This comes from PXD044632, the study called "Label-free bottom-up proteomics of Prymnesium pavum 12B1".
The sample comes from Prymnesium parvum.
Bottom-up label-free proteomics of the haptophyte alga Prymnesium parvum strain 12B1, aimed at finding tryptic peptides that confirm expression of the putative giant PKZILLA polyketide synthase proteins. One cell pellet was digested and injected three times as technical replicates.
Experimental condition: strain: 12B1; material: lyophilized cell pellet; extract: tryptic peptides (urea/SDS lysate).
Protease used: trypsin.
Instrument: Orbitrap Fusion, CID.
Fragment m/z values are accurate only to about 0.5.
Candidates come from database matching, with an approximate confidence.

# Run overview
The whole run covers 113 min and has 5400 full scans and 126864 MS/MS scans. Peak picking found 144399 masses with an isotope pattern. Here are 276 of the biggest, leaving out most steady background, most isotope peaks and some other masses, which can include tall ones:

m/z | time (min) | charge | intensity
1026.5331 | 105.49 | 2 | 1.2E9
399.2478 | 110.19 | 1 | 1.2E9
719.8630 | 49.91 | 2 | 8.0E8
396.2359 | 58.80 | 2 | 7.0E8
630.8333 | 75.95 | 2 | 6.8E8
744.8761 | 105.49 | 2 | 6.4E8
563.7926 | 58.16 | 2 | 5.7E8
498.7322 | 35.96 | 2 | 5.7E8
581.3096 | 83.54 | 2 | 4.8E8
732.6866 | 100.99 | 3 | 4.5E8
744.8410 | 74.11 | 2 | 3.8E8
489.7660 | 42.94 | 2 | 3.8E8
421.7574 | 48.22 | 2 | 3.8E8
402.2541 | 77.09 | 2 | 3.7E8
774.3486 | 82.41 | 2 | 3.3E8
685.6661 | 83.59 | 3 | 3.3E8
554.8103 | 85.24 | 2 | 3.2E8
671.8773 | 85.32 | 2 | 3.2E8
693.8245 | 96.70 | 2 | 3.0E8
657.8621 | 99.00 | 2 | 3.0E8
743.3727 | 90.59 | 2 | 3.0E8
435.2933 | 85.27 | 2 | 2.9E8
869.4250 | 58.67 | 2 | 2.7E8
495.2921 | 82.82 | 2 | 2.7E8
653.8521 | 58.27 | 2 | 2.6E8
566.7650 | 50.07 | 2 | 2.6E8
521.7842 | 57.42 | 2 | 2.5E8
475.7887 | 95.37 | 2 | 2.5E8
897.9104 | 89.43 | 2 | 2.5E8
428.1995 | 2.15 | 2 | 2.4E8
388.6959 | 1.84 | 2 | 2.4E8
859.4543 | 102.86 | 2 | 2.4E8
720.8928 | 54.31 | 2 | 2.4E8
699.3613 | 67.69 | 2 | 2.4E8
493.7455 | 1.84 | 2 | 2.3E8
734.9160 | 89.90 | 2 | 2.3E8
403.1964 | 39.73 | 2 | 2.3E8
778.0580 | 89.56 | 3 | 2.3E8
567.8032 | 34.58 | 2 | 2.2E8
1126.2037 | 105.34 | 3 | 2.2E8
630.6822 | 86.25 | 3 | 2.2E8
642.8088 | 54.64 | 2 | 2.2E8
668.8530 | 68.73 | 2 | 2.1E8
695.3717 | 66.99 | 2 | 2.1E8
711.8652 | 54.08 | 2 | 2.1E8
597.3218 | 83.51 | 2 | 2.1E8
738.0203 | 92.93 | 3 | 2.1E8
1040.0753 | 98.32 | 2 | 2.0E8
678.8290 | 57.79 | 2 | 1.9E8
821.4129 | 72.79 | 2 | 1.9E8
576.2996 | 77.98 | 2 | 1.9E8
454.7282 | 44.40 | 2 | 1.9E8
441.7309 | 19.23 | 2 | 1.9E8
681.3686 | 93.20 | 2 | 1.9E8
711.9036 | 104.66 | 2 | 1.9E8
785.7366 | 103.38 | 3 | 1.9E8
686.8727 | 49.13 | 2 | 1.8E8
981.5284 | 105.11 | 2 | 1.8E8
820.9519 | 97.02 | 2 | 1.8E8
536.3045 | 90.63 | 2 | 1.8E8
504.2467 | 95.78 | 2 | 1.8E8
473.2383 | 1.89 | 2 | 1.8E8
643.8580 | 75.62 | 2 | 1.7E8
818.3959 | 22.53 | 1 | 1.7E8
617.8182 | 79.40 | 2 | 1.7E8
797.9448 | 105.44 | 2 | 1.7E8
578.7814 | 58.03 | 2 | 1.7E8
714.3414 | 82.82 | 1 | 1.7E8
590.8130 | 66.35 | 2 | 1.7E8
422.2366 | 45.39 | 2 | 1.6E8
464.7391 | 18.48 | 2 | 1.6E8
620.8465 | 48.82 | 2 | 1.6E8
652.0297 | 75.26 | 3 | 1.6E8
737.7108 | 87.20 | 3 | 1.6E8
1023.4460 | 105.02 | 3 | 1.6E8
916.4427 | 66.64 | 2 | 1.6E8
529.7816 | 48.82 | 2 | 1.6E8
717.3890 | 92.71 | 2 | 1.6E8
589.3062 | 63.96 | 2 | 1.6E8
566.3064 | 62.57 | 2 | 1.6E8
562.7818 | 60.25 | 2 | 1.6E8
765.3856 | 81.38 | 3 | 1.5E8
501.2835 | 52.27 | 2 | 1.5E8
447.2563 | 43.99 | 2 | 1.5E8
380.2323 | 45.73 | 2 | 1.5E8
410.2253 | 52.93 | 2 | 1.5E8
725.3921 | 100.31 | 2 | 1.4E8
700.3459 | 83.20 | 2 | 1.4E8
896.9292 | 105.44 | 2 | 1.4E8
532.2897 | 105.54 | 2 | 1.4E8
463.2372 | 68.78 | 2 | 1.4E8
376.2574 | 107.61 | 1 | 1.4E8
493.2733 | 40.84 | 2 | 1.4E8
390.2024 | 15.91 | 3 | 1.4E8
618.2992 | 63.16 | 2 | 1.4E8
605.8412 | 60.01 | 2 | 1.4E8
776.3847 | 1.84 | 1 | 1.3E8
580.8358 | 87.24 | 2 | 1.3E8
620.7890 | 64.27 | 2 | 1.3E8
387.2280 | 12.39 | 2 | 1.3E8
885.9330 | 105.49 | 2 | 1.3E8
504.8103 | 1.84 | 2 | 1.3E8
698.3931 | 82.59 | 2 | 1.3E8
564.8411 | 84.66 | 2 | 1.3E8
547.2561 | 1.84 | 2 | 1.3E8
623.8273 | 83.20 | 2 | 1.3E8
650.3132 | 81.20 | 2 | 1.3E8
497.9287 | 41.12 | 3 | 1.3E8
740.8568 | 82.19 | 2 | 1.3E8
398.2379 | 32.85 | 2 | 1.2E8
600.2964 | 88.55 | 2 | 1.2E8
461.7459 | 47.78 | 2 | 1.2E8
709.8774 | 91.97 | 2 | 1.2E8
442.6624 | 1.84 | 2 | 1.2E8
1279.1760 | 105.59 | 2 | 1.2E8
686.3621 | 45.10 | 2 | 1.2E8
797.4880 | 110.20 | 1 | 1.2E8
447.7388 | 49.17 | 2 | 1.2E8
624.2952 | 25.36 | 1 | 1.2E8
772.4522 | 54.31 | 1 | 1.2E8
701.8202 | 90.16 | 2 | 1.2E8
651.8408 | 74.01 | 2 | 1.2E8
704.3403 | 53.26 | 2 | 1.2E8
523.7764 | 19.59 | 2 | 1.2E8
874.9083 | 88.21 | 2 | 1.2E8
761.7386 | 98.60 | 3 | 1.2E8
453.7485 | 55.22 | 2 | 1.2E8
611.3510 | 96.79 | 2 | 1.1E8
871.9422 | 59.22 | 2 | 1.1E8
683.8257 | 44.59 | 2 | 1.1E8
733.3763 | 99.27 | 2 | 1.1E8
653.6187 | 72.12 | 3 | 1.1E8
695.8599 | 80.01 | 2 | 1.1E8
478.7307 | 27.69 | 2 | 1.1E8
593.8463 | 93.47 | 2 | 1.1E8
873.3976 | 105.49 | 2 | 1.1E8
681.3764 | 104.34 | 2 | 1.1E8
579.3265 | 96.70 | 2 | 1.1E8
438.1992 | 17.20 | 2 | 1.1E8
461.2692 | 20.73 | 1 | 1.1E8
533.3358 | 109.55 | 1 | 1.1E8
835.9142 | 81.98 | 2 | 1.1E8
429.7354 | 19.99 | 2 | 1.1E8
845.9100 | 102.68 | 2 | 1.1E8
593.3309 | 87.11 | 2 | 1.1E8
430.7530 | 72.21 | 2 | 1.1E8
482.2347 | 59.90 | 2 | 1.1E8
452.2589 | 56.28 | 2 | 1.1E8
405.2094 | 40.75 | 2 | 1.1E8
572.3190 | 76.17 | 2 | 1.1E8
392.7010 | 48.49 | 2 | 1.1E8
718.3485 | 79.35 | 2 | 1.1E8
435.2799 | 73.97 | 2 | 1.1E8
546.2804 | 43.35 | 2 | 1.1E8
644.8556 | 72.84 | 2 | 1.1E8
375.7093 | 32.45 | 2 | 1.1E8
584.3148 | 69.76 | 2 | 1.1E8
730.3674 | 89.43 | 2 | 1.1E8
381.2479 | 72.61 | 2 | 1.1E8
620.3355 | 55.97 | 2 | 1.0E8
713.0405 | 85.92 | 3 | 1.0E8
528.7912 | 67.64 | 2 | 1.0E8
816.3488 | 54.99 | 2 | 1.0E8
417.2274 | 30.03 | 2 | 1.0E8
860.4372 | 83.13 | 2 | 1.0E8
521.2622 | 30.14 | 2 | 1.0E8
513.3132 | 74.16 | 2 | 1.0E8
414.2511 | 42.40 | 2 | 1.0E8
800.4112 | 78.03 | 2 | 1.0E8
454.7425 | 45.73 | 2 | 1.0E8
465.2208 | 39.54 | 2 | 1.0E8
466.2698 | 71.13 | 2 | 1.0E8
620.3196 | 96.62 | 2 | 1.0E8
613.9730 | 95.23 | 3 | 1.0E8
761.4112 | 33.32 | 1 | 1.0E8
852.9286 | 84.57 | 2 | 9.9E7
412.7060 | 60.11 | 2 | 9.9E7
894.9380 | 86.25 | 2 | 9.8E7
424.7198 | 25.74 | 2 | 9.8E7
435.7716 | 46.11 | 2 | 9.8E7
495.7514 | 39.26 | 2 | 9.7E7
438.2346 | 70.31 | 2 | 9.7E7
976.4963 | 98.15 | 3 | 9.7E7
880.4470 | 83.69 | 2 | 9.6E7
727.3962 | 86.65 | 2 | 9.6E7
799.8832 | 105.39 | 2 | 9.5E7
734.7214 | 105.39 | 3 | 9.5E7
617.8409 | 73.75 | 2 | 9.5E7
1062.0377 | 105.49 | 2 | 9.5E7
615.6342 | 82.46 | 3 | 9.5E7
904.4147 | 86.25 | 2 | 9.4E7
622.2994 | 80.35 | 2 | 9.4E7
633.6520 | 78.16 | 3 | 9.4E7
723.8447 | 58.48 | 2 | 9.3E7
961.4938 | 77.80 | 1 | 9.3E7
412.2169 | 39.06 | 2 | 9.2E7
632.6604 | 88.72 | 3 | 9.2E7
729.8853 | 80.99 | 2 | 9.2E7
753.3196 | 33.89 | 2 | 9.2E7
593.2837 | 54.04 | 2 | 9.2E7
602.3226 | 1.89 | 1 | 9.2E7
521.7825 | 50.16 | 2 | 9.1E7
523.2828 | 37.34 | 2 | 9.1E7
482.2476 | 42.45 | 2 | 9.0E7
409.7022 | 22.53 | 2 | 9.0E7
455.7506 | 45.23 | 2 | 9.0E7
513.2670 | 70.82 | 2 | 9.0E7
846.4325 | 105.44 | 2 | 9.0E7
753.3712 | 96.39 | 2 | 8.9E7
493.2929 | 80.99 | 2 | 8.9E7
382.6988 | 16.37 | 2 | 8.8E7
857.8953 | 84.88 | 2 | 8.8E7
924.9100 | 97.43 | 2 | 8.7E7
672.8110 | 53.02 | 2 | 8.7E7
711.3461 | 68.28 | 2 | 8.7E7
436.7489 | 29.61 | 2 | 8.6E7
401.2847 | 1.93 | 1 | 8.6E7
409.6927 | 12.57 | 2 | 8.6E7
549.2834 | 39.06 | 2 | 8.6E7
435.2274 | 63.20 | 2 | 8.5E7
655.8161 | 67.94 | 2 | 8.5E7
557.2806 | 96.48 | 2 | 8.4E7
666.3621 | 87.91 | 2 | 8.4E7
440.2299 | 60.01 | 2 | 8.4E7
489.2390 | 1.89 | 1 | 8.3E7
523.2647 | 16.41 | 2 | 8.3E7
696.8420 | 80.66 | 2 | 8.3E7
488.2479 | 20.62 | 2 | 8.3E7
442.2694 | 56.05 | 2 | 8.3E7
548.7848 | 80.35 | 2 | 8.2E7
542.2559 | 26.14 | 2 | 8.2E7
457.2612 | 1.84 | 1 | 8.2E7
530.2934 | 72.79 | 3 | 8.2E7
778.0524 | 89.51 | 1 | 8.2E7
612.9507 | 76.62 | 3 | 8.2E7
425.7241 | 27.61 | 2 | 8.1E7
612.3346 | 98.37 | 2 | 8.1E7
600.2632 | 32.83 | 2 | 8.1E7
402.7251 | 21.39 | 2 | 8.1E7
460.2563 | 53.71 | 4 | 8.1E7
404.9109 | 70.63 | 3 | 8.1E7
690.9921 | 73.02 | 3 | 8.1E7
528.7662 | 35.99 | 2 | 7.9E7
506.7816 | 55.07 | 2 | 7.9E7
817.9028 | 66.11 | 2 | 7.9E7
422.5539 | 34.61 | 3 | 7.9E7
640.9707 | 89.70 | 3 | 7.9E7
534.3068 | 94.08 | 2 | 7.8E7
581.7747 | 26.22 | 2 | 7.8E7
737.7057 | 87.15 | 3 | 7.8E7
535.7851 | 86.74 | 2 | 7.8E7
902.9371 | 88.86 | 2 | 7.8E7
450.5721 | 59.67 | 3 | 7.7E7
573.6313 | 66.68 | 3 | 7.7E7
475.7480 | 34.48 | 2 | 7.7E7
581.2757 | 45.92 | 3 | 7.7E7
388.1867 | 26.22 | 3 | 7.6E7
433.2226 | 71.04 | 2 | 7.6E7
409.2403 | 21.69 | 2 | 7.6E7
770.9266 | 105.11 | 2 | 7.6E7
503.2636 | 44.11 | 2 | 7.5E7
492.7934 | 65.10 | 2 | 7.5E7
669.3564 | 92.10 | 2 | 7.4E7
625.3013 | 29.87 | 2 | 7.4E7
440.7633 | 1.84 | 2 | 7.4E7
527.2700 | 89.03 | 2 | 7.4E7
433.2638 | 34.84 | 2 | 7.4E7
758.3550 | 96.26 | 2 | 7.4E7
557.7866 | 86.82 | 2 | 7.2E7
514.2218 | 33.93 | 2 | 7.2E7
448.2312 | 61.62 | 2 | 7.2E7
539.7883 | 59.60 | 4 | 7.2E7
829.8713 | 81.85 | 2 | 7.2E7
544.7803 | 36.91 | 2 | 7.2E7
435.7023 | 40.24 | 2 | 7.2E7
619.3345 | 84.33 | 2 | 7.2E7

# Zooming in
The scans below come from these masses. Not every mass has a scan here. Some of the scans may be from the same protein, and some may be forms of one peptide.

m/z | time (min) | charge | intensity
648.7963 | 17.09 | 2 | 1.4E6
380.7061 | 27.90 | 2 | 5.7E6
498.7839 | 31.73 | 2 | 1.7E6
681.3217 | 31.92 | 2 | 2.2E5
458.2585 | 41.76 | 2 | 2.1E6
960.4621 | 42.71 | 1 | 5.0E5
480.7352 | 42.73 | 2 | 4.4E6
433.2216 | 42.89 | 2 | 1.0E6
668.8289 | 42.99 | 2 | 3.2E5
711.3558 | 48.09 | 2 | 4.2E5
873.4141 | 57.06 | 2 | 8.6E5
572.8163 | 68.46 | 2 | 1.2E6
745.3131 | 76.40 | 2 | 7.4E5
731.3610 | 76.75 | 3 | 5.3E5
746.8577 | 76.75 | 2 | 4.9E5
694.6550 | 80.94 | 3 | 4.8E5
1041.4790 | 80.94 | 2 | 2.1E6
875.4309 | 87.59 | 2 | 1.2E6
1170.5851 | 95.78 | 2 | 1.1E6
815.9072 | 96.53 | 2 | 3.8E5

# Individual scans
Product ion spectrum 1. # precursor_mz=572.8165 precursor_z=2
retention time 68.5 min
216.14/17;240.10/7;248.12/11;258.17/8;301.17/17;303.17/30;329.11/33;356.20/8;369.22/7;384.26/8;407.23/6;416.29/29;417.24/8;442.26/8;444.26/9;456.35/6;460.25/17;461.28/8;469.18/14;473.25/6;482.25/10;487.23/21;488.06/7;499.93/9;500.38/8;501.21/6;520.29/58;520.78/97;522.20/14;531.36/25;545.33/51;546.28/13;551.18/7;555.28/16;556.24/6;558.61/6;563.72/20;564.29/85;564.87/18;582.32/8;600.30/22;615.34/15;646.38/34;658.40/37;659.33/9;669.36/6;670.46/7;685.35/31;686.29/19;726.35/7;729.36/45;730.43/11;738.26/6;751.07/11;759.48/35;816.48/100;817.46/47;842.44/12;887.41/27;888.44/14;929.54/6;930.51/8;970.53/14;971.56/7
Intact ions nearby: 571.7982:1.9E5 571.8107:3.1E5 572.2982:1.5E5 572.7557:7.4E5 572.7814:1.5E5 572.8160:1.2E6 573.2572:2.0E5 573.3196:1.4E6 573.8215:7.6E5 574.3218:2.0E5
Peak identities:
| m/z | ion |
|---|---|
| 303.17 | y2 +QR |
| 416.29 | y3 +L |
| 545.33 | y4 +E |
| 658.40 | y5 +L |
| 816.48 | y7 +SA |
| 929.54 | y8 +I |
| 216.14 | b3 +SGA |
| 329.11 | b4 +I |
| 487.23 | b6 +SA |
| 600.30 | b7 +L |
| 842.44 | b9 +EL |
| 970.53 | b10 +Q |
| 456.35 | y8-H2O++ |
| 469.18 | b6-H2O |
| 582.32 | b7-H2O |
| 301.17 | a4 |
| 729.36 | y6 or b8 |
| 564.29 | parent-H2O++ |
| 417.24 | y3 isotope |
| 488.06 | b6 isotope |
| 546.28 | y4 isotope |
| 659.33 | y5 isotope |
| 817.46 | y7 isotope |
| 971.56 | b10 isotope |
Putative peptide: SGAISALELQR
Match confidence: very strong
Next best: nothing close

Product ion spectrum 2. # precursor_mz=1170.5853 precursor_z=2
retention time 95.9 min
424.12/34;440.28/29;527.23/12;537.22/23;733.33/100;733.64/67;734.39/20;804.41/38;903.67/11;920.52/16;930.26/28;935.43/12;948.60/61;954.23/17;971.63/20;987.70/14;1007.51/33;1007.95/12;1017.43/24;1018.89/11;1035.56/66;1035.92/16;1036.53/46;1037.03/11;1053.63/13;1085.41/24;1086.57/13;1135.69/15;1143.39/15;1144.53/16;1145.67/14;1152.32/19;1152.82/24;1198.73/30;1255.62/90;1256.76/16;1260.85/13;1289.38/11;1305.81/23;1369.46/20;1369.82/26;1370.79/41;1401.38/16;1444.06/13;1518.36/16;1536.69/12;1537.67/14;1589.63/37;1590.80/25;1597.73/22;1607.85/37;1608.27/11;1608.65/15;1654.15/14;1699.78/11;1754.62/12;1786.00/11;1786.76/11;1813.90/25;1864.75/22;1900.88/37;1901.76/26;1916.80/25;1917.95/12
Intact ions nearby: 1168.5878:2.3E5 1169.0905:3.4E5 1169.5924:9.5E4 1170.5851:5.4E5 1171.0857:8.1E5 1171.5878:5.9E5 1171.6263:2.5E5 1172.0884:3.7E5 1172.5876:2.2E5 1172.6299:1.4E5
Peak identities:
| m/z | ion |
|---|---|
| 424.12 | y3 +YNK |
| 537.22 | y4 +L |
| 733.33 | y6 +PV |
| 804.41 | y7 +A |
| 948.60 | y9 +GS |
| 1035.56 | y10 +S |
| 1198.73 | y11 +Y |
| 1255.62 | y12 +G |
| 1369.82 | y13 +N |
| 1597.73 | y15 +DI |
| 1813.90 | y17 +TD |
| 1900.88 | y18 +S |
| 1007.51 | y19++ +L |
| 440.28 | b4 |
| 527.23 | b5 +S |
| 971.63 | b9 |
| 1085.41 | b10 +N |
| 1305.81 | b12 +GY |
| 1536.69 | b15 +SGS |
| 1607.85 | b16 +A |
| 1916.80 | b19 +PVL |
| 1017.43 | y10-H2O |
| 1589.63 | b16-H2O |
| 1786.00 | b18-H2O |
| 1086.57 | b10 isotope |
| 1256.76 | y12 isotope |
| 1537.67 | b15 isotope |
| 1590.80 | b16-H2O isotope |
| 1901.76 | y18 isotope |
| 1917.95 | b19 isotope |
Putative peptide: INVLSTDDINGYSGSAPVLYNK
Match confidence: very strong
Next best: nothing close

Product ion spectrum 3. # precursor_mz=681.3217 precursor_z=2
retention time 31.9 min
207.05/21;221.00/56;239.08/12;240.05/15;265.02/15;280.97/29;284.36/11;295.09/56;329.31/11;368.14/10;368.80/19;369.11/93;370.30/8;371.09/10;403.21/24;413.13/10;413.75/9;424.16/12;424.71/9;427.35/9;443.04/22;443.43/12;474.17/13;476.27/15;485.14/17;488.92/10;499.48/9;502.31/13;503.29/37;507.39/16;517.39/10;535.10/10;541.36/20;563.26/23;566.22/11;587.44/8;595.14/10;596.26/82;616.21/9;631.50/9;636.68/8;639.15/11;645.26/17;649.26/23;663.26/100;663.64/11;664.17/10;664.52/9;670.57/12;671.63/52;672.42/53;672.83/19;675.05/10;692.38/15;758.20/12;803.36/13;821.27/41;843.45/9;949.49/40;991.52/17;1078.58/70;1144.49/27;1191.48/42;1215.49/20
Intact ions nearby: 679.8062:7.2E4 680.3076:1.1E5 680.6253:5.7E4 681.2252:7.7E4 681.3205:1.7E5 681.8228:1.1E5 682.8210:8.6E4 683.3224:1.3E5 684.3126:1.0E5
Peak identities:
| m/z | ion |
|---|---|
| 476.27 | y4 |
| 563.26 | y5 +S |
| 692.38 | y6 +E |
| 821.27 | y7 +E |
| 949.49 | y8 +Q |
| 1078.58 | y9 +E |
| 1191.48 | y10 +I |
| 596.26 | y10++ |
| 284.36 | b3 +AVI |
| 413.13 | b4 +E |
| 541.36 | b5 +Q |
| 1144.49 | b10 |
| 1215.49 | b11 +A |
| 803.36 | y7-H2O |
| 672.42 | parent-H2O++ |
Putative peptide: AVIEQEESEEAK
Match confidence: very strong
Next best: nothing close

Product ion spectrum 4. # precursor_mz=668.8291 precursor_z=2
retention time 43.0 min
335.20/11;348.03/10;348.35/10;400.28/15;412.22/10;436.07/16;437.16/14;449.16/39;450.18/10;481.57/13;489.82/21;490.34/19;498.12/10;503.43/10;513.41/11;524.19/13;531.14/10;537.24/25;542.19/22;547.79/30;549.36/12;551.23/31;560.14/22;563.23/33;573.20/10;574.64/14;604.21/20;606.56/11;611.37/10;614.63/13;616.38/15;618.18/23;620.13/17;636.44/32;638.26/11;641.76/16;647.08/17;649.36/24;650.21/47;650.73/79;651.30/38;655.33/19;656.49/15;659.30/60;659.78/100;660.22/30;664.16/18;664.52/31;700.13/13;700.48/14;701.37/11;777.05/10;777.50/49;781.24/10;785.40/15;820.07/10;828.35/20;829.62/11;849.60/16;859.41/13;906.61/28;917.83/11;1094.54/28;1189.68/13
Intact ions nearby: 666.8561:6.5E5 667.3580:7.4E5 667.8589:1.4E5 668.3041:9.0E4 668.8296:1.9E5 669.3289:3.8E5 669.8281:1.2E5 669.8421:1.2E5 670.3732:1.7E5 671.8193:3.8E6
Peak identities:
| m/z | ion |
|---|---|
| 348.03 | y3 +SNK |
| 449.16 | y4 +T |
| 563.23 | y5 +N |
| 664.52 | y6 +T |
| 777.50 | y7 +I |
| 906.61 | y8 +E |
| 1094.54 | y10 +TS |
| 547.79 | y10++ |
| 560.14 | b5 |
| 542.19 | b5-H2O |
| 655.33 | b6-H2O |
| 659.78 | parent-H2O++ |
| 450.18 | y4 isotope |
Putative peptide: ELTSEITNTSNK
Match confidence: very strong
Next best: nothing close

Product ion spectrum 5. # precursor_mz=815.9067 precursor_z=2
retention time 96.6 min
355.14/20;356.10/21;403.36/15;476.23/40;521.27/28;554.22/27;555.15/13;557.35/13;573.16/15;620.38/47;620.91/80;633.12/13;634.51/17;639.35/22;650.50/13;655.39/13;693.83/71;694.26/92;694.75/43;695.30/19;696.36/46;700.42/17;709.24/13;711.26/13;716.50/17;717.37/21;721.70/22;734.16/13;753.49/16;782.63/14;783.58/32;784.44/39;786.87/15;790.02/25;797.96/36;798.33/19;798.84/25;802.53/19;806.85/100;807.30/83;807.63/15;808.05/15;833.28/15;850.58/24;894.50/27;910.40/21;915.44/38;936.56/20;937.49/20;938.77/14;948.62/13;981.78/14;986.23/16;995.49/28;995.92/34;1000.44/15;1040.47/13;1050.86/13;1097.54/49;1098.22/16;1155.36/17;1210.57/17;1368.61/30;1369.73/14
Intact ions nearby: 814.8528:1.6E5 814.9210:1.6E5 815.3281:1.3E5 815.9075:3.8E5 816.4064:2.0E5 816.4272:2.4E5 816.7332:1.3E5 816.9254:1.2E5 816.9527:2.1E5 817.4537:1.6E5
Peak identities:
| m/z | ion |
|---|---|
| 476.23 | y4 |
| 639.35 | y5 +Y |
| 696.36 | y6 +G |
| 937.49 | y8 +QL |
| 1097.54 | y9 +C[+57.0215] |
| 1210.57 | y10 +L |
| 1368.61 | y12 +SA |
| 694.26 | b6 |
| 806.85 | parent-H2O++ |
Putative peptide: VYSALC[+57.0215]QLGYTLDK
Match confidence: very strong
Next best: nothing close

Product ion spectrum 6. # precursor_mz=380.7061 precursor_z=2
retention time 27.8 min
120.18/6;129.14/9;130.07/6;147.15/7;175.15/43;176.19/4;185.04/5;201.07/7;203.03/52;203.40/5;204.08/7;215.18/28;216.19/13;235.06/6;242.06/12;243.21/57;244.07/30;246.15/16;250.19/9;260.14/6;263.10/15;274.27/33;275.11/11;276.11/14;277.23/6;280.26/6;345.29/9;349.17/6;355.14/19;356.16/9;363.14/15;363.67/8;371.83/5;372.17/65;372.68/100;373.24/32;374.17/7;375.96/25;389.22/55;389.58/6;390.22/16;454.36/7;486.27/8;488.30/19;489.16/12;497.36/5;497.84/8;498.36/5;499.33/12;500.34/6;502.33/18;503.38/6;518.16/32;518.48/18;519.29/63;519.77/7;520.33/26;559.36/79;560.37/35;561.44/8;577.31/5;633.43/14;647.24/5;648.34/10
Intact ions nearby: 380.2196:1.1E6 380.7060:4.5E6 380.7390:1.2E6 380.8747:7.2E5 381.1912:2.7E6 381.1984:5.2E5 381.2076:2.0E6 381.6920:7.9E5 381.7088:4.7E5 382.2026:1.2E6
Peak identities: no assignments
Putative peptide: unknown

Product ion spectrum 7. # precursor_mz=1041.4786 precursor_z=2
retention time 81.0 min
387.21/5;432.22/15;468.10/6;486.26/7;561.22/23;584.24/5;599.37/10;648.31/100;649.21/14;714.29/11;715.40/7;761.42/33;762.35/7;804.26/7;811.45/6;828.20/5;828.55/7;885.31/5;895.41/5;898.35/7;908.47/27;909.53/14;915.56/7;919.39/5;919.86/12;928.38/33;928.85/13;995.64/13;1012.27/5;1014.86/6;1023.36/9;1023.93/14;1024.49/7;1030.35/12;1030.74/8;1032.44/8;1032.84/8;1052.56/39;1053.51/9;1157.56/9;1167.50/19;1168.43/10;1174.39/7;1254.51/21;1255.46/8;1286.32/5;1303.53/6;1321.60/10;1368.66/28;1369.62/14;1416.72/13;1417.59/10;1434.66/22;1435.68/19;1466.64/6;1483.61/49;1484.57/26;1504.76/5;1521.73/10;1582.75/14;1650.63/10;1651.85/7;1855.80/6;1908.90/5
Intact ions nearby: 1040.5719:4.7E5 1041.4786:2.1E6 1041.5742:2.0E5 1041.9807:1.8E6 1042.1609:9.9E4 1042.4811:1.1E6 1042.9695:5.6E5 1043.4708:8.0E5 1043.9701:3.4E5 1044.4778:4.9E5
Peak identities:
| m/z | ion |
|---|---|
| 432.22 | y3 +EQR |
| 561.22 | y4 +E |
| 648.31 | y5 +S |
| 761.42 | y6 +L |
| 908.47 | y7 +F |
| 995.64 | y8 +S |
| 1052.56 | y9 +G |
| 1167.50 | y10 +D |
| 584.24 | y10++ |
| 1254.51 | y11 +S |
| 1368.66 | y12 +N |
| 1483.61 | y13 +D |
| 1582.75 | y14 +V |
| 1855.80 | y17 +SGE |
| 928.38 | y17++ |
| 599.37 | b6 |
| 714.29 | b7 +D |
| 828.55 | b8 +N |
| 915.56 | b9 +S |
| 1030.35 | b10 +D |
| 1174.39 | b12 +GS |
| 1321.60 | b13 +F |
| 1434.66 | b14 +L |
| 1521.73 | b15 +S |
| 1650.63 | b16 +E |
| 1466.64 | y13-NH3 |
| 919.39 | y17-H2O++ |
| 811.45 | b8-NH3 |
| 898.35 | b9-NH3 |
| 1157.56 | b12-NH3 |
| 1303.53 | b13-H2O |
| 1416.72 | b14-H2O |
| 1504.76 | b15-NH3 |
| 1032.44 | parent-H2O++ |
| 649.21 | y5 isotope |
| 762.35 | y6 isotope |
| 909.53 | y7 isotope |
| 1053.51 | y9 isotope |
| 1168.43 | y10 isotope |
| 1255.46 | y11 isotope |
| 1369.62 | y12 isotope |
| 1417.59 | b14-H2O isotope |
| 1435.68 | b14 isotope |
| 1484.57 | y13 isotope |
Putative peptide: LISGEVDNSDGSFLSEEQR
Match confidence: very strong
Next best: nothing close

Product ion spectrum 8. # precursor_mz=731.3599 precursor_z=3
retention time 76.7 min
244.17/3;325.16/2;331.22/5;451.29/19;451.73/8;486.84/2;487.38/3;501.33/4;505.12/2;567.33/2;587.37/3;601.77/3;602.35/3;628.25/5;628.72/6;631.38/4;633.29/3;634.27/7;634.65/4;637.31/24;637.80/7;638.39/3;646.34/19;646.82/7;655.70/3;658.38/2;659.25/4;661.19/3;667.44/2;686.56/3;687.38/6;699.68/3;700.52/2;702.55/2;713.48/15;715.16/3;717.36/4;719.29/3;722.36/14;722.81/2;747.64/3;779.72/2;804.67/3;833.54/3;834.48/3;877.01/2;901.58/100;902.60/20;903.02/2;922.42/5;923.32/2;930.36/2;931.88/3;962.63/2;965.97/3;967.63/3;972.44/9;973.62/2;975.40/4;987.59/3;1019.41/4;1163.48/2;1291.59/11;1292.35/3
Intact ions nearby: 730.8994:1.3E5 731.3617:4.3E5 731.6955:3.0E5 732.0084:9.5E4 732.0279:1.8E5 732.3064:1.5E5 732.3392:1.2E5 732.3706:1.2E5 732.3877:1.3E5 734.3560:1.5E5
Peak identities:
| m/z | ion |
|---|---|
| 244.17 | y2 +PK |
| 331.22 | y3 +S |
| 634.27 | y6 +GFV |
| 747.64 | y7 +I |
| 804.67 | y8 +G |
| 901.58 | y9 +P |
| 451.29 | y9++ |
| 972.44 | y10 +A |
| 587.37 | y12++ +NS |
| 987.59 | y20++ |
| 505.12 | b5 |
| 633.29 | b6 +K |
| 1019.41 | b10 |
| 567.33 | b11++ +N |
| 1291.59 | b13 +SA |
| 646.34 | b13++ |
| 713.48 | b7-NH3 |
| 637.31 | b13-H2O++ |
| 902.60 | y9 isotope |
| 973.62 | y10 isotope |
Putative peptide: AFNGDKPMSANSAPGIGFVSPK
Match confidence: very strong
Next best: nothing close

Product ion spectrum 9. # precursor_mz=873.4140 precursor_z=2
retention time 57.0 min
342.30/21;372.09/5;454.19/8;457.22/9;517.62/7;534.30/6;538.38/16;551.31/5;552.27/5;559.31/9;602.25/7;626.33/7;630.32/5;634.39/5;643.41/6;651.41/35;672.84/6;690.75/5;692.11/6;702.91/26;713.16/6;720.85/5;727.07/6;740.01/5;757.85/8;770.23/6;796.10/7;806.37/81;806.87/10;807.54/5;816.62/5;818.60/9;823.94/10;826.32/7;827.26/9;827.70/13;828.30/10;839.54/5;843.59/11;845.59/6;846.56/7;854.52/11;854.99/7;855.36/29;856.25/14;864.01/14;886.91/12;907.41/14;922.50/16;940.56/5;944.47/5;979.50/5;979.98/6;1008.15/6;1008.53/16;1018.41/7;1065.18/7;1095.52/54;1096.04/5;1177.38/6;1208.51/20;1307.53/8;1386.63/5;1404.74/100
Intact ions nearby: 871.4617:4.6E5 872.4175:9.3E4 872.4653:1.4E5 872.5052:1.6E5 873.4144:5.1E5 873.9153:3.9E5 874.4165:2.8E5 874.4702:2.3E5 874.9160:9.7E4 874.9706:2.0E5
Peak identities:
| m/z | ion |
|---|---|
| 806.37 | y6 |
| 907.41 | y7 +T |
| 1008.53 | y8 +T |
| 1095.52 | y9 +S |
| 1208.51 | y10 +L |
| 1307.53 | y11 +V |
| 1404.74 | y12 +P |
| 702.91 | y12++ |
| 342.30 | b4 |
| 538.38 | b6 +PV |
| 651.41 | b7 +L |
| 839.54 | b9 +ST |
| 940.56 | b10 +T |
| 1386.63 | y12-H2O |
| 634.39 | b7-NH3 |
| 922.50 | b10-H2O |
Putative peptide: AAAQPVLSTTPDC[+57.0215]C[+57.0215]VR
Match confidence: strong
Next best: nothing close

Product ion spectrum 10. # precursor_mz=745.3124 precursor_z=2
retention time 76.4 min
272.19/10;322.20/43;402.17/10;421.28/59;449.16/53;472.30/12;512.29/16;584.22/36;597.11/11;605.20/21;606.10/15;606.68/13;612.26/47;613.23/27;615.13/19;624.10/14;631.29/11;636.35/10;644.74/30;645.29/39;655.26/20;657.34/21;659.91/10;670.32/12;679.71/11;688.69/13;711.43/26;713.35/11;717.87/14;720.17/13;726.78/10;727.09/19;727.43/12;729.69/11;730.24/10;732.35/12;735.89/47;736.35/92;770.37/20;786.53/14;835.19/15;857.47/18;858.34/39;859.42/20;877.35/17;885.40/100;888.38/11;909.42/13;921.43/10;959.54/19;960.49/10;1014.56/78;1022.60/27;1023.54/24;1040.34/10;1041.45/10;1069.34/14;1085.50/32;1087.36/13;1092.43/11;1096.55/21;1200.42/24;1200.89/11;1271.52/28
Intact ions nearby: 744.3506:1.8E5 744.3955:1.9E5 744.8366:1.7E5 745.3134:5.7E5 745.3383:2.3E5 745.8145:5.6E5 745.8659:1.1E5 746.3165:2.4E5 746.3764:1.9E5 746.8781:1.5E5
Peak identities:
| m/z | ion |
|---|---|
| 322.20 | y2 +FR |
| 421.28 | y3 +V |
| 584.22 | y4 +Y |
| 655.26 | y5 +A |
| 770.37 | y6 +D |
| 885.40 | y7 +D |
| 1014.56 | y8 +E |
| 1085.50 | y9 +A |
| 1200.42 | y10 +D |
| 1271.52 | y11 +A |
| 636.35 | y11++ |
| 605.20 | b6 |
| 720.17 | b7 +D |
| 835.19 | b8 +D |
| 1069.34 | b10 +AY |
| 272.19 | b3-H2O |
| 888.38 | b9-H2O |
| 736.35 | parent-H2O++ |
Putative peptide: MSADAEDDAYVFR
Match confidence: very strong
Next best: nothing close

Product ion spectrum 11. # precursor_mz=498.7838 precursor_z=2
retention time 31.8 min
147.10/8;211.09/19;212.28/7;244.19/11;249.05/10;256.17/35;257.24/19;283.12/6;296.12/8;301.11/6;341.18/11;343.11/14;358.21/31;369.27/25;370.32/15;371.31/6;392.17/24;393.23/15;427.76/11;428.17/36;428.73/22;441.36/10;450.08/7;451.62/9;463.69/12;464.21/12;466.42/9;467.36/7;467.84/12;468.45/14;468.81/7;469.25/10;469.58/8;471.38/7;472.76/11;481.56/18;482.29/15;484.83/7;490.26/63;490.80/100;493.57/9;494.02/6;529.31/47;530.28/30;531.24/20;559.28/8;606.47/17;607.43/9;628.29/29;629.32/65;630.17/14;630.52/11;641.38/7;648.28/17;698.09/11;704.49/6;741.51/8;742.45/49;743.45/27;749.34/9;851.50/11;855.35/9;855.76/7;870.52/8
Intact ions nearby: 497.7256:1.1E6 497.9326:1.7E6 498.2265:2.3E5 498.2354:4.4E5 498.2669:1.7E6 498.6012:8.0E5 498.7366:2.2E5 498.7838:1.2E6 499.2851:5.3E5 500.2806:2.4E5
Peak identities:
| m/z | ion |
|---|---|
| 147.10 | y1 +K |
| 392.17 | y3 +NM |
| 529.31 | y4 +H |
| 628.29 | y5 +V |
| 741.51 | y6 +L |
| 428.17 | y7++ +L |
| 256.17 | b3 +AAL |
| 369.27 | b4 +L |
| 468.45 | b5 +V |
| 490.26 | parent-H2O++ |
Putative peptide: AALLVHNMK
Match confidence: very strong
Next best: nothing close

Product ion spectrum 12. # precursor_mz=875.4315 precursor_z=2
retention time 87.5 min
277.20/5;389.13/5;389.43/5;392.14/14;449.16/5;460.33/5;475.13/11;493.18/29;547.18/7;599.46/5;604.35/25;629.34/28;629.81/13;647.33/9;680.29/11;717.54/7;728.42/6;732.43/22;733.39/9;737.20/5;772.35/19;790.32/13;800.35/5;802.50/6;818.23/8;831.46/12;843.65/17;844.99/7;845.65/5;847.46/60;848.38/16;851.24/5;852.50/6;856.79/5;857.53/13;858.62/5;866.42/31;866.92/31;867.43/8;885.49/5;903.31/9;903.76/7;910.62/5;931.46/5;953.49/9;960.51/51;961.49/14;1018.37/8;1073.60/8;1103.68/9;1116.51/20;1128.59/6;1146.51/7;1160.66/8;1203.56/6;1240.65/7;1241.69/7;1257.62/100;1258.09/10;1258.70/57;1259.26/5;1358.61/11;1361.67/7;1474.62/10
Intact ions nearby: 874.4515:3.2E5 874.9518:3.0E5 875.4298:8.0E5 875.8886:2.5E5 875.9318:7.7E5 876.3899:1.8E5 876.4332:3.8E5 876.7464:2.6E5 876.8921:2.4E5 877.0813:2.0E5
Peak identities:
| m/z | ion |
|---|---|
| 389.13 | y3 +TLR |
| 460.33 | y4 +A |
| 547.18 | y5 +S |
| 604.35 | y6 +G |
| 732.43 | y7 +Q |
| 847.46 | y8 +D |
| 960.51 | y9 +L |
| 1073.60 | y10 +L |
| 1160.66 | y11 +S |
| 1257.62 | y12 +P |
| 629.34 | y12++ |
| 1358.61 | y13 +T |
| 277.20 | b2 +FE |
| 392.14 | b3 +D |
| 493.18 | b4 +T |
| 790.32 | b7 +PSL |
| 903.31 | b8 +L |
| 1018.37 | b9 +D |
| 1146.51 | b10 +Q |
| 1203.56 | b11 +G |
| 1361.67 | b13 +SA |
| 1240.65 | y12-NH3 |
| 728.42 | y14-H2O++ |
| 475.13 | b4-H2O |
| 772.35 | b7-H2O |
| 885.49 | b8-H2O |
| 1128.59 | b10-H2O |
| 866.92 | parent-H2O++ |
| 733.39 | y7 isotope |
| 848.38 | y8 isotope |
| 961.49 | y9 isotope |
| 1241.69 | y12-NH3 isotope |
Putative peptide: FEDTPSLLDQGSATLR
Match confidence: very strong
Next best: nothing close

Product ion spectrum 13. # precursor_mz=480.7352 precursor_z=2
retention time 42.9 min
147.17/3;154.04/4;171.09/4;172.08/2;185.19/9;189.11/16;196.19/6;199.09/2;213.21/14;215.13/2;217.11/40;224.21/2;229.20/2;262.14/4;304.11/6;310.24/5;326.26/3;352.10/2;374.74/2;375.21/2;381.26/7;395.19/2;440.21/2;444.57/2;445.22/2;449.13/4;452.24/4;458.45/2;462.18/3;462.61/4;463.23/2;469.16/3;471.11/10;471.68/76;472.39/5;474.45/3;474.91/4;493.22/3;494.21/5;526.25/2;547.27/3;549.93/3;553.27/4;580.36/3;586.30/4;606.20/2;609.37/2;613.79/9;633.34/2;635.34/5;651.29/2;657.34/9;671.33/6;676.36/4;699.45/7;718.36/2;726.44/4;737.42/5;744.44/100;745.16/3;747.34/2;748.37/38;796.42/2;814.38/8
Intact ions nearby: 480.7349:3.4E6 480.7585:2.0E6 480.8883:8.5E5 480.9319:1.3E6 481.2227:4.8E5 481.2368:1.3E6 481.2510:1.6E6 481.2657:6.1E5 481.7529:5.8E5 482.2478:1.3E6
Peak identities:
| m/z | ion |
|---|---|
| 147.17 | y1 +K |
| 310.24 | y2 +Y |
| 381.26 | y3 +A |
| 657.34 | y5 +YI |
| 744.44 | y6 +S |
| 217.11 | b2 +SE |
| 304.11 | b3 +S |
| 580.36 | b5 +YI |
| 651.29 | b6 +A |
| 814.38 | b7 +Y |
| 726.44 | y6-H2O |
| 199.09 | b2-H2O |
| 449.13 | b4-H2O |
| 633.34 | b6-H2O |
| 796.42 | b7-H2O |
| 189.11 | a2 |
| 471.68 | parent-H2O++ |
Putative peptide: SESYIAYK
Match confidence: very strong
Next best: nothing close

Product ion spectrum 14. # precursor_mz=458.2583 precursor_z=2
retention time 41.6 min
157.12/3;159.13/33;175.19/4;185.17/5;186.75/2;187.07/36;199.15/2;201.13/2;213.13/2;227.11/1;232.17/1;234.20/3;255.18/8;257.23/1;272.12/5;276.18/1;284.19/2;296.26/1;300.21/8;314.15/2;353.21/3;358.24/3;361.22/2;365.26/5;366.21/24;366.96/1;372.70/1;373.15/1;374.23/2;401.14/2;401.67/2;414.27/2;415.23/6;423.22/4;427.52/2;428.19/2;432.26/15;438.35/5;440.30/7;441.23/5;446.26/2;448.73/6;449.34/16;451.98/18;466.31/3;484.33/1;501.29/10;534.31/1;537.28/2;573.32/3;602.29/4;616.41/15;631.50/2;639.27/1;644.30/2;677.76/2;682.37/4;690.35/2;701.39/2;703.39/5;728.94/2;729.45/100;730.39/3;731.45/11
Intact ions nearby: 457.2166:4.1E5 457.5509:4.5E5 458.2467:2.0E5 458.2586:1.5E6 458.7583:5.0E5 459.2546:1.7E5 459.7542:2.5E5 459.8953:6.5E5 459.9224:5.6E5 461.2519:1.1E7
Peak identities:
| m/z | ion |
|---|---|
| 234.20 | y2 +SK |
| 501.29 | y5 +PAV |
| 616.41 | y6 +D |
| 729.45 | y7 +L |
| 365.26 | y7++ |
| 187.07 | b2 +SV |
| 300.21 | b3 +L |
| 415.23 | b4 +D |
| 682.37 | b7 +PAV |
| 159.13 | a2 |
| 272.12 | a3 |
| 449.34 | parent-H2O++ |
| 730.39 | y7 isotope |
Putative peptide: SVLDPAVSK
Match confidence: moderate
Next best: nothing close

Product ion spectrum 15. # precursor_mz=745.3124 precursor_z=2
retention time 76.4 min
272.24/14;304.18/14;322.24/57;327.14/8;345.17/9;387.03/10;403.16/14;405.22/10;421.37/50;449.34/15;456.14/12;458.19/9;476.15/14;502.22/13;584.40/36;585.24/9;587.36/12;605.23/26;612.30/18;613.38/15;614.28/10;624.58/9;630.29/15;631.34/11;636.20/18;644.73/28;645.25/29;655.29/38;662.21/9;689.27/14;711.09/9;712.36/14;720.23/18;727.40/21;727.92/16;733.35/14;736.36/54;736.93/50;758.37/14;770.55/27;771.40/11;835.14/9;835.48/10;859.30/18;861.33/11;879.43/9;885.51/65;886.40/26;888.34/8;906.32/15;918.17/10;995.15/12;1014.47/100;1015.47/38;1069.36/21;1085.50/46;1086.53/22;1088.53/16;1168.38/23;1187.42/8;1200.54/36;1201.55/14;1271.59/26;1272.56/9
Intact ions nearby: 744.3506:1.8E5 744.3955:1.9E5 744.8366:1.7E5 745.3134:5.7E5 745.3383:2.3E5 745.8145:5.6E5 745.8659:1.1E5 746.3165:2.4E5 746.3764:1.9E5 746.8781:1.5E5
Same precursor as scan 10 and at about the same time. Recurring here: that scan's y4, y5, y6, y7, y8, y9, y10 and y11.
Peak identities:
| m/z | ion |
|---|---|
| 322.24 | y2 +FR |
| 421.37 | y3 +V |
| 584.40 | y4 +Y |
| 655.29 | y5 +A |
| 770.55 | y6 +D |
| 885.51 | y7 +D |
| 1014.47 | y8 +E |
| 1085.50 | y9 +A |
| 1200.54 | y10 +D |
| 1271.59 | y11 +A |
| 405.22 | b4 |
| 476.15 | b5 +A |
| 605.23 | b6 +E |
| 720.23 | b7 +D |
| 906.32 | b9 +DA |
| 1069.36 | b10 +Y |
| 1168.38 | b11 +V |
| 304.18 | y2-H2O |
| 458.19 | b5-H2O |
| 888.34 | b9-H2O |
| 736.36 | parent-H2O++ |
| 585.24 | y4 isotope |
| 771.40 | y6 isotope |
| 886.40 | y7 isotope |
| 1015.47 | y8 isotope |
| 1086.53 | y9 isotope |
| 1201.55 | y10 isotope |
| 1272.56 | y11 isotope |
Putative peptide: MSADAEDDAYVFR
Match confidence: very strong
Next best: nothing close

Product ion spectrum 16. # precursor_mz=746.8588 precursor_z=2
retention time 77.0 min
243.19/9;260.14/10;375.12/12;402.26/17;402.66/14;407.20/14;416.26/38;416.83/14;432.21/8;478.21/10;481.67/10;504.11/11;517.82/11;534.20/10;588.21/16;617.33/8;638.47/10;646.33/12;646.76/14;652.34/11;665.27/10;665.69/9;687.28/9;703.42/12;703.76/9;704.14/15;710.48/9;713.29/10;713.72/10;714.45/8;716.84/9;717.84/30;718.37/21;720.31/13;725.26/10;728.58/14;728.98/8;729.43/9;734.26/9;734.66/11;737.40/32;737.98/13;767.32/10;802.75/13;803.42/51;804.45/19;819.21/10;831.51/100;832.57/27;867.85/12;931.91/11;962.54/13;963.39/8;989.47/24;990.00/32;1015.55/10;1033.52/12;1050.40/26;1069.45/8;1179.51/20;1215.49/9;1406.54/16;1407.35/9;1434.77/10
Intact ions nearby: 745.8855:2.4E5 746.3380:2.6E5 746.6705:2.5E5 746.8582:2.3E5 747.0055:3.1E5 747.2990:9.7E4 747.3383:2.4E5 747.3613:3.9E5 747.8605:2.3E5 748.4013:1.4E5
Peak identities:
| m/z | ion |
|---|---|
| 407.20 | y3 +EMK |
| 478.21 | y4 +A |
| 720.31 | y6 +EI |
| 1050.40 | y9 +SQD |
| 1179.51 | y10 +E |
| 646.76 | y11++ +I |
| 1015.55 | b9 |
| 1215.49 | b11 +AE |
| 260.14 | y2-H2O |
| 1033.52 | y9-NH3 |
| 1069.45 | b10-NH3 |
| 703.42 | y12++ or y6-NH3 |
| 737.40 | parent-H2O++ |
Putative peptide: SLIESQDEIAEMK
Match confidence: strong
Next best: nothing close

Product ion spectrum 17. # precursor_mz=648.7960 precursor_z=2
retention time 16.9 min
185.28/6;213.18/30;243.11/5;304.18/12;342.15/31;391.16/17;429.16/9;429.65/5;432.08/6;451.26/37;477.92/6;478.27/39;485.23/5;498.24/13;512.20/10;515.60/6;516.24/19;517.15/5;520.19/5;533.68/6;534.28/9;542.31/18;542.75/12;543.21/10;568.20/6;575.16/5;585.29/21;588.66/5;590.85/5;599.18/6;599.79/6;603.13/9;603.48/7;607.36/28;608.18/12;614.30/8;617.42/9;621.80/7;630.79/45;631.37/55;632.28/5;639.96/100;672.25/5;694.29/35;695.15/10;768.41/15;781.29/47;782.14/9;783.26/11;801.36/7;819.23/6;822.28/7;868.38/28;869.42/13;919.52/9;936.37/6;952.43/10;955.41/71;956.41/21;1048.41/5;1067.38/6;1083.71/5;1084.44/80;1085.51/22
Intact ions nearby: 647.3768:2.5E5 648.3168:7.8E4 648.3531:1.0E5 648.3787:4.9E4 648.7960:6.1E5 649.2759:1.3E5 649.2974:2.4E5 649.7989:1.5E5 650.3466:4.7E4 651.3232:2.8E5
Peak identities:
| m/z | ion |
|---|---|
| 304.18 | y2 +ER |
| 391.16 | y3 +S |
| 478.27 | y4 +S |
| 607.36 | y5 +E |
| 694.29 | y6 +S |
| 781.29 | y7 +S |
| 868.38 | y8 +S |
| 955.41 | y9 +S |
| 1084.44 | y10 +E |
| 542.75 | y10++ |
| 599.18 | y11++ +L |
| 213.18 | b2 +VL |
| 342.15 | b3 +E |
| 429.16 | b4 +S |
| 516.24 | b5 +S |
| 819.23 | b8 +SSE |
| 1067.38 | y10-NH3 |
| 498.24 | b5-H2O |
| 585.29 | b6-H2O |
| 672.25 | b7-H2O |
| 801.36 | b8-H2O |
| 185.28 | a2 |
| 639.96 | parent-H2O++ |
| 517.15 | b5 isotope |
| 608.18 | y5 isotope |
| 695.15 | y6 isotope |
| 782.14 | y7 isotope |
| 869.42 | y8 isotope |
| 956.41 | y9 isotope |
| 1085.51 | y10 isotope |
Putative peptide: VLESSSSESSER
Match confidence: very strong
Next best: nothing close

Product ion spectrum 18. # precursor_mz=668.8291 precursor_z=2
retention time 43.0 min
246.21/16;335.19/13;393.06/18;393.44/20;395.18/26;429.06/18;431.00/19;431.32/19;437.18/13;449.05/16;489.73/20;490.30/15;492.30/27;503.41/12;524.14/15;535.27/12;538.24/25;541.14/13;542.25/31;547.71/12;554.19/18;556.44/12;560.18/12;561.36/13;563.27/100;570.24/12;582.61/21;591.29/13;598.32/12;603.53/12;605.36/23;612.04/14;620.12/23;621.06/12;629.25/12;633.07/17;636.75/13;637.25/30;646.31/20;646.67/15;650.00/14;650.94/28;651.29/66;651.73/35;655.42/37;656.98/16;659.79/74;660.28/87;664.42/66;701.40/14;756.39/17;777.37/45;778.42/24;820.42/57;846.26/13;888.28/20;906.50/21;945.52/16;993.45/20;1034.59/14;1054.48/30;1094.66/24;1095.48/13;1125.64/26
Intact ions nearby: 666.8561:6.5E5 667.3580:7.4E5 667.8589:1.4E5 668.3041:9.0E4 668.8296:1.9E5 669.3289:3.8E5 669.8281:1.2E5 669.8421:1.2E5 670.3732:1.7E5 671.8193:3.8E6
The same precursor as scan 4 and at about the same time. The peaks in common include that scan's b5, y5, y6, y7, y8 and y10.
Peak identities:
| m/z | ion |
|---|---|
| 563.27 | y5 |
| 664.42 | y6 +T |
| 777.37 | y7 +I |
| 906.50 | y8 +E |
| 993.45 | y9 +S |
| 1094.66 | y10 +T |
| 431.32 | b4 |
| 560.18 | b5 +E |
| 646.31 | y6-H2O |
| 542.25 | b5-H2O |
| 655.42 | b6-H2O |
| 756.39 | b7-H2O |
| 660.28 | parent-H2O++ |
| 778.42 | y7 isotope |
| 1095.48 | y10 isotope |
Putative peptide: ELTSEITNTSNK
Match confidence: very strong
Next best: nothing close

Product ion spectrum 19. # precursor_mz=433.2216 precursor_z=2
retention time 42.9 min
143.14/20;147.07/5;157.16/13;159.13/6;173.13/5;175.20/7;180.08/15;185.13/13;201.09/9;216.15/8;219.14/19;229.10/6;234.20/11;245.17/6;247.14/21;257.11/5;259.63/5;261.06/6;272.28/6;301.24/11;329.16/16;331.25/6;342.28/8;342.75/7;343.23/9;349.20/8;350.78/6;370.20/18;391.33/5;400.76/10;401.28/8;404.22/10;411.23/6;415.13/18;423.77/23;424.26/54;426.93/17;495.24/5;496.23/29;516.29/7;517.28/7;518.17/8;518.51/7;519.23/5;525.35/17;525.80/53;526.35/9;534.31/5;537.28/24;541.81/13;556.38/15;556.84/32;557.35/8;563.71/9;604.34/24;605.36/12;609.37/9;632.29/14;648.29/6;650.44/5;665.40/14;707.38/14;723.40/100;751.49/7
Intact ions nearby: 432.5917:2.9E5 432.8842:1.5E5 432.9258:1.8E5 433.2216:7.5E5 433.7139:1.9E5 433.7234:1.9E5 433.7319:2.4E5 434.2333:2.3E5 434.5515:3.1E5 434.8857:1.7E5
Peak identities:
| m/z | ion |
|---|---|
| 147.07 | y1 +K |
| 234.20 | y2 +S |
| 349.20 | y3 +D |
| 496.23 | y4 +F |
| 609.37 | y5 +L |
| 723.40 | y7 +GG |
| 143.14 | b2 +AA |
| 257.11 | b4 +GG |
| 370.20 | b5 +L |
| 517.28 | b6 +F |
| 632.29 | b7 +D |
| 216.15 | y2-H2O |
| 331.25 | y3-H2O |
| 648.29 | y6-H2O |
| 229.10 | a4 |
| 604.34 | a7 |
| 424.26 | parent-H2O++ |
Putative peptide: AAGGLFDSK
Match confidence: very strong
Next best: nothing close

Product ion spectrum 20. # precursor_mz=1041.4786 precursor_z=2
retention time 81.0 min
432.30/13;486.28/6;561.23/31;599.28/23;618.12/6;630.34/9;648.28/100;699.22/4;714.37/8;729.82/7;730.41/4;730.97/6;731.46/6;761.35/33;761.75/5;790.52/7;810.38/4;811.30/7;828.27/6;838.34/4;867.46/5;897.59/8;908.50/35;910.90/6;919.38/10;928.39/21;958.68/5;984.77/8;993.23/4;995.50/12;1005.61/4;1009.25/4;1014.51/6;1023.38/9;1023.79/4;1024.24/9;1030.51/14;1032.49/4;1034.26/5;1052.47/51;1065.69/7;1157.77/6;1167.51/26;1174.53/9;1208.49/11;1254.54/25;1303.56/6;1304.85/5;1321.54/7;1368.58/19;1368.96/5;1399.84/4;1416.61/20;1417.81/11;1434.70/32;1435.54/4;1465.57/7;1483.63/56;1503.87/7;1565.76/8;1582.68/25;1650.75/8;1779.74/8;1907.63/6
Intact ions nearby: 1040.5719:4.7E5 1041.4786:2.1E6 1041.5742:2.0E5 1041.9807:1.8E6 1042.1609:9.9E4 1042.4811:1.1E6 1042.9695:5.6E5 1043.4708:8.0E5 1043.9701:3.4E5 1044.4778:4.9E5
The same precursor as scan 7 and at about the same time. Shared peaks include that scan's y8, y9, y10, y11, y12, y13, y14 and y17++.
Peak identities:
| m/z | ion |
|---|---|
| 432.30 | y3 +EQR |
| 561.23 | y4 +E |
| 648.28 | y5 +S |
| 761.35 | y6 +L |
| 908.50 | y7 +F |
| 995.50 | y8 +S |
| 1052.47 | y9 +G |
| 1167.51 | y10 +D |
| 1254.54 | y11 +S |
| 1368.58 | y12 +N |
| 1483.63 | y13 +D |
| 1582.68 | y14 +V |
| 928.39 | y17++ +SGE |
| 599.28 | b6 |
| 714.37 | b7 +D |
| 828.27 | b8 +N |
| 1030.51 | b10 +SD |
| 1174.53 | b12 +GS |
| 1321.54 | b13 +F |
| 1434.70 | b14 +L |
| 1650.75 | b16 +SE |
| 1779.74 | b17 +E |
| 630.34 | y5-H2O |
| 1465.57 | y13-H2O |
| 919.38 | y17-H2O++ |
| 810.38 | b8-H2O |
| 811.30 | b8-NH3 |
| 1303.56 | b13-H2O |
| 1416.61 | b14-H2O |
| 1032.49 | parent-H2O++ |
| 1435.54 | b14 isotope |
Putative peptide: LISGEVDNSDGSFLSEEQR
Match confidence: very strong
Next best: nothing close

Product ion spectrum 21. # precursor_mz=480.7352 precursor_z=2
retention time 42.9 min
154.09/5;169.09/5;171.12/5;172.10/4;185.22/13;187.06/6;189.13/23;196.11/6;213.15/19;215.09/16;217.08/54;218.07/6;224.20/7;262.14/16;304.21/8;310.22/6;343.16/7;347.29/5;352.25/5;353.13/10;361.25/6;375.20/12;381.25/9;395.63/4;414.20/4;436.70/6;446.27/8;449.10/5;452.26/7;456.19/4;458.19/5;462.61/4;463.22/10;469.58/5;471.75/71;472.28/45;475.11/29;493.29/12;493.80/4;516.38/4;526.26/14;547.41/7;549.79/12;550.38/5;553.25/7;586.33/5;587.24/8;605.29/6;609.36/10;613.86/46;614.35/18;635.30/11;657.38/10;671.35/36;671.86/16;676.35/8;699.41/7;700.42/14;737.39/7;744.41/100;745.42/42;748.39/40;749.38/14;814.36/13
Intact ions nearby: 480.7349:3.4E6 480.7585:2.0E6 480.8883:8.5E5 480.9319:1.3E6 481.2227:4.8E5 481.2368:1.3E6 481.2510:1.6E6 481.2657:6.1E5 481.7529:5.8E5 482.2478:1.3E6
Same precursor as scan 13 and at about the same time. The peaks in common include scan 13's b2, b3, b7, y2, y3, y5 and y6.
Peak identities:
| m/z | ion |
|---|---|
| 310.22 | y2 +YK |
| 381.25 | y3 +A |
| 657.38 | y5 +YI |
| 744.41 | y6 +S |
| 217.08 | b2 +SE |
| 304.21 | b3 +S |
| 814.36 | b7 |
| 449.10 | b4-H2O |
| 189.13 | a2 |
| 471.75 | parent-H2O++ |
| 745.42 | y6 isotope |
Putative peptide: SESYIAYK
Match confidence: strong
Next best: nothing close

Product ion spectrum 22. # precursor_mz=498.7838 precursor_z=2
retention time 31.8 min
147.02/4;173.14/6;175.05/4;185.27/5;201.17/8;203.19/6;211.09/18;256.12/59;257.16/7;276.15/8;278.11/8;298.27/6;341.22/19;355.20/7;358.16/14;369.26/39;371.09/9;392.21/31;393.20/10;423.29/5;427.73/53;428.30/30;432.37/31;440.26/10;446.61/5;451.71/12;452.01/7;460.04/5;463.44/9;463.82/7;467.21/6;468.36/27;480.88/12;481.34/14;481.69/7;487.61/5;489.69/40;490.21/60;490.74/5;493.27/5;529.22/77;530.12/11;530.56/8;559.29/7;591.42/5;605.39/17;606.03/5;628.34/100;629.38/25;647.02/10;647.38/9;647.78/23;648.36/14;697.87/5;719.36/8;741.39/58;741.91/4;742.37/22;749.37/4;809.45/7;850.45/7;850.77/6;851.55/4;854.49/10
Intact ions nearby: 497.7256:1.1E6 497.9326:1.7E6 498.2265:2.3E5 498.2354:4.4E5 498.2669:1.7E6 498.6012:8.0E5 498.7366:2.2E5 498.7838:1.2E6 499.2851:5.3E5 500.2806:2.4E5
Same precursor as scan 11 and at about the same time. Recurring here: that scan's b4, b5, y1, y3, y4, y5, y6 and y7++.
Peak identities:
| m/z | ion |
|---|---|
| 147.02 | y1 +K |
| 278.11 | y2 +M |
| 392.21 | y3 +N |
| 529.22 | y4 +H |
| 628.34 | y5 +V |
| 741.39 | y6 +L |
| 854.49 | y7 +L |
| 427.73 | y7++ |
| 463.44 | y8++ +A |
| 256.12 | b3 +AAL |
| 369.26 | b4 +L |
| 468.36 | b5 +V |
| 605.39 | b6 +H |
| 719.36 | b7 +N |
| 850.45 | b8 +M |
| 341.22 | a4 |
| 490.21 | parent-H2O++ |
| 393.20 | y3 isotope |
| 530.12 | y4 isotope |
| 629.38 | y5 isotope |
Putative peptide: AALLVHNMK
Match confidence: very strong
Next best: nothing close

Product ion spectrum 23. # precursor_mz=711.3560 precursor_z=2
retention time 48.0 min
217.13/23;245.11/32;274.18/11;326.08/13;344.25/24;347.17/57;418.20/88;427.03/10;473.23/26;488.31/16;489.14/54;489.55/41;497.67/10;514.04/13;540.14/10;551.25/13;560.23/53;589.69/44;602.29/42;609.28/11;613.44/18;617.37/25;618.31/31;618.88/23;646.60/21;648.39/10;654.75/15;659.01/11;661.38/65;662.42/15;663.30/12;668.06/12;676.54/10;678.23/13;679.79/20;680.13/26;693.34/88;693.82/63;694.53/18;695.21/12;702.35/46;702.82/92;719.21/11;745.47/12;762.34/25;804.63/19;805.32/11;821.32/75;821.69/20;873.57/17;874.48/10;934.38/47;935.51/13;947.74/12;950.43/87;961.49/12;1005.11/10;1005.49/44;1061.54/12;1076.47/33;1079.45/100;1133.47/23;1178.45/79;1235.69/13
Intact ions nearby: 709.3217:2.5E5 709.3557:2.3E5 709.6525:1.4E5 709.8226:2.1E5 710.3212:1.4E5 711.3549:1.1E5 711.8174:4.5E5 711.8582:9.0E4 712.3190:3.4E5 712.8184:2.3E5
Peak identities:
| m/z | ion |
|---|---|
| 488.31 | y4 |
| 617.37 | y5 +E |
| 745.47 | y6 +Q |
| 873.57 | y7 +Q |
| 1061.54 | y9 +TS |
| 1235.69 | y11 +SS |
| 618.31 | y11++ |
| 668.06 | y12++ +V |
| 274.18 | b3 +SVS |
| 805.32 | b8 |
| 934.38 | b9 +E |
| 702.35 | parent-H2O++ |
| 874.48 | y7 isotope |
| 935.51 | b9 isotope |
Putative peptide: SVSSTSQQEDLLK
Match confidence: strong
Next best: nothing close

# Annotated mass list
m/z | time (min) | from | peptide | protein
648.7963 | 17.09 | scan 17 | VLESSSSESSER | Uncharacterized protein (A0AB34K664)
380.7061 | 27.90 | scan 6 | unknown | -
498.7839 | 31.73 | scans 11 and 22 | AALLVHNMK | Clathrin light chain (A0AB34ISI7)
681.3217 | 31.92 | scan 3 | AVIEQEESEEAK | Cilia- and flagella-associated protein 58 central coiled coil domain-containing protein (A0AB34JSE7)
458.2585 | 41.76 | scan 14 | SVLDPAVSK (uncertain) | Uncharacterized protein (A0AB34K664), if the peptide is right
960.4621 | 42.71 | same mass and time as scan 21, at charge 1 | SESYIAYK | Clathrin light chain (A0AB34ISI7)
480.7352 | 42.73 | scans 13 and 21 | SESYIAYK | Clathrin light chain (A0AB34ISI7)
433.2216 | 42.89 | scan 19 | AAGGLFDSK | Small-subunit processome Utp12 domain-containing protein (A0AB34K097)
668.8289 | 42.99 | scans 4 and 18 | ELTSEITNTSNK | Cilia- and flagella-associated protein 58 central coiled coil domain-containing protein (A0AB34JSE7)
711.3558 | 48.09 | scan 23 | SVSSTSQQEDLLK | Cilia- and flagella-associated protein 58 central coiled coil domain-containing protein (A0AB34JSE7)
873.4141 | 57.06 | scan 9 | AAAQPVLSTTPDC[+57.0215]C[+57.0215]VR | Small-subunit processome Utp12 domain-containing protein (A0AB34K097)
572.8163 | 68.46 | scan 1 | SGAISALELQR | EF-hand domain-containing protein (A0AB34JLX6)
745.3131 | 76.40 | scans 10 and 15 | MSADAEDDAYVFR | Uncharacterized protein (A0AB34K664)
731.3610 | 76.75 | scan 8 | AFNGDKPMSANSAPGIGFVSPK | Uncharacterized protein (A0AB34IKL9)
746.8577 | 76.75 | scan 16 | SLIESQDEIAEMK | Cilia- and flagella-associated protein 58 central coiled coil domain-containing protein (A0AB34JSE7)
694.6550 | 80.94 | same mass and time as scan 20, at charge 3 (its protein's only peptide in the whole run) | LISGEVDNSDGSFLSEEQR | Ferredoxin (A0AB34K067) (rests on one peptide)
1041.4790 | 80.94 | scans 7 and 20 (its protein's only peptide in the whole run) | LISGEVDNSDGSFLSEEQR | Ferredoxin (A0AB34K067) (rests on one peptide)
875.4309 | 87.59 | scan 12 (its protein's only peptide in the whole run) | FEDTPSLLDQGSATLR | Uncharacterized protein (A0AB34K2G4) (rests on one peptide)
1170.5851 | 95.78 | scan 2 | INVLSTDDINGYSGSAPVLYNK | Uncharacterized protein (A0AB34K664)
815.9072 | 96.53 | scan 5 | VYSALC[+57.0215]QLGYTLDK | EF-hand domain-containing protein (A0AB34JLX6)

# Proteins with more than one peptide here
- Scans 1 and 5: 2 peptides of EF-hand domain-containing protein (AB1Y20_017908, A0AB34JLX6). These scans cover residues 47-57 and 121-134 of its 196 residues.
- Scans 2, 10, 15 and 17: 3 peptides of Uncharacterized protein (AB1Y20_000377, A0AB34K664). These scans cover residues 108-120, 143-154 and 204-225 of its 231 residues. Scan 14 may belong here too.
- Scans 3, 4, 16, 18 and 23: 4 peptides of Cilia- and flagella-associated protein 58 central coiled coil domain-containing protein (AB1Y20_019446, A0AB34JSE7). These scans cover residues 66-77, 396-408, 504-516 and 563-574 of its 1004 residues.
- Scans 9 and 19: 2 peptides of Small-subunit processome Utp12 domain-containing protein (AB1Y20_009032, A0AB34K097). These scans cover residues 269-284 and 344-352 of its 633 residues.
- Scans 11, 13, 21 and 22: 2 peptides of Clathrin light chain (AB1Y20_010869, A0AB34ISI7). These scans cover residues 101-108 and 121-129 of its 134 residues.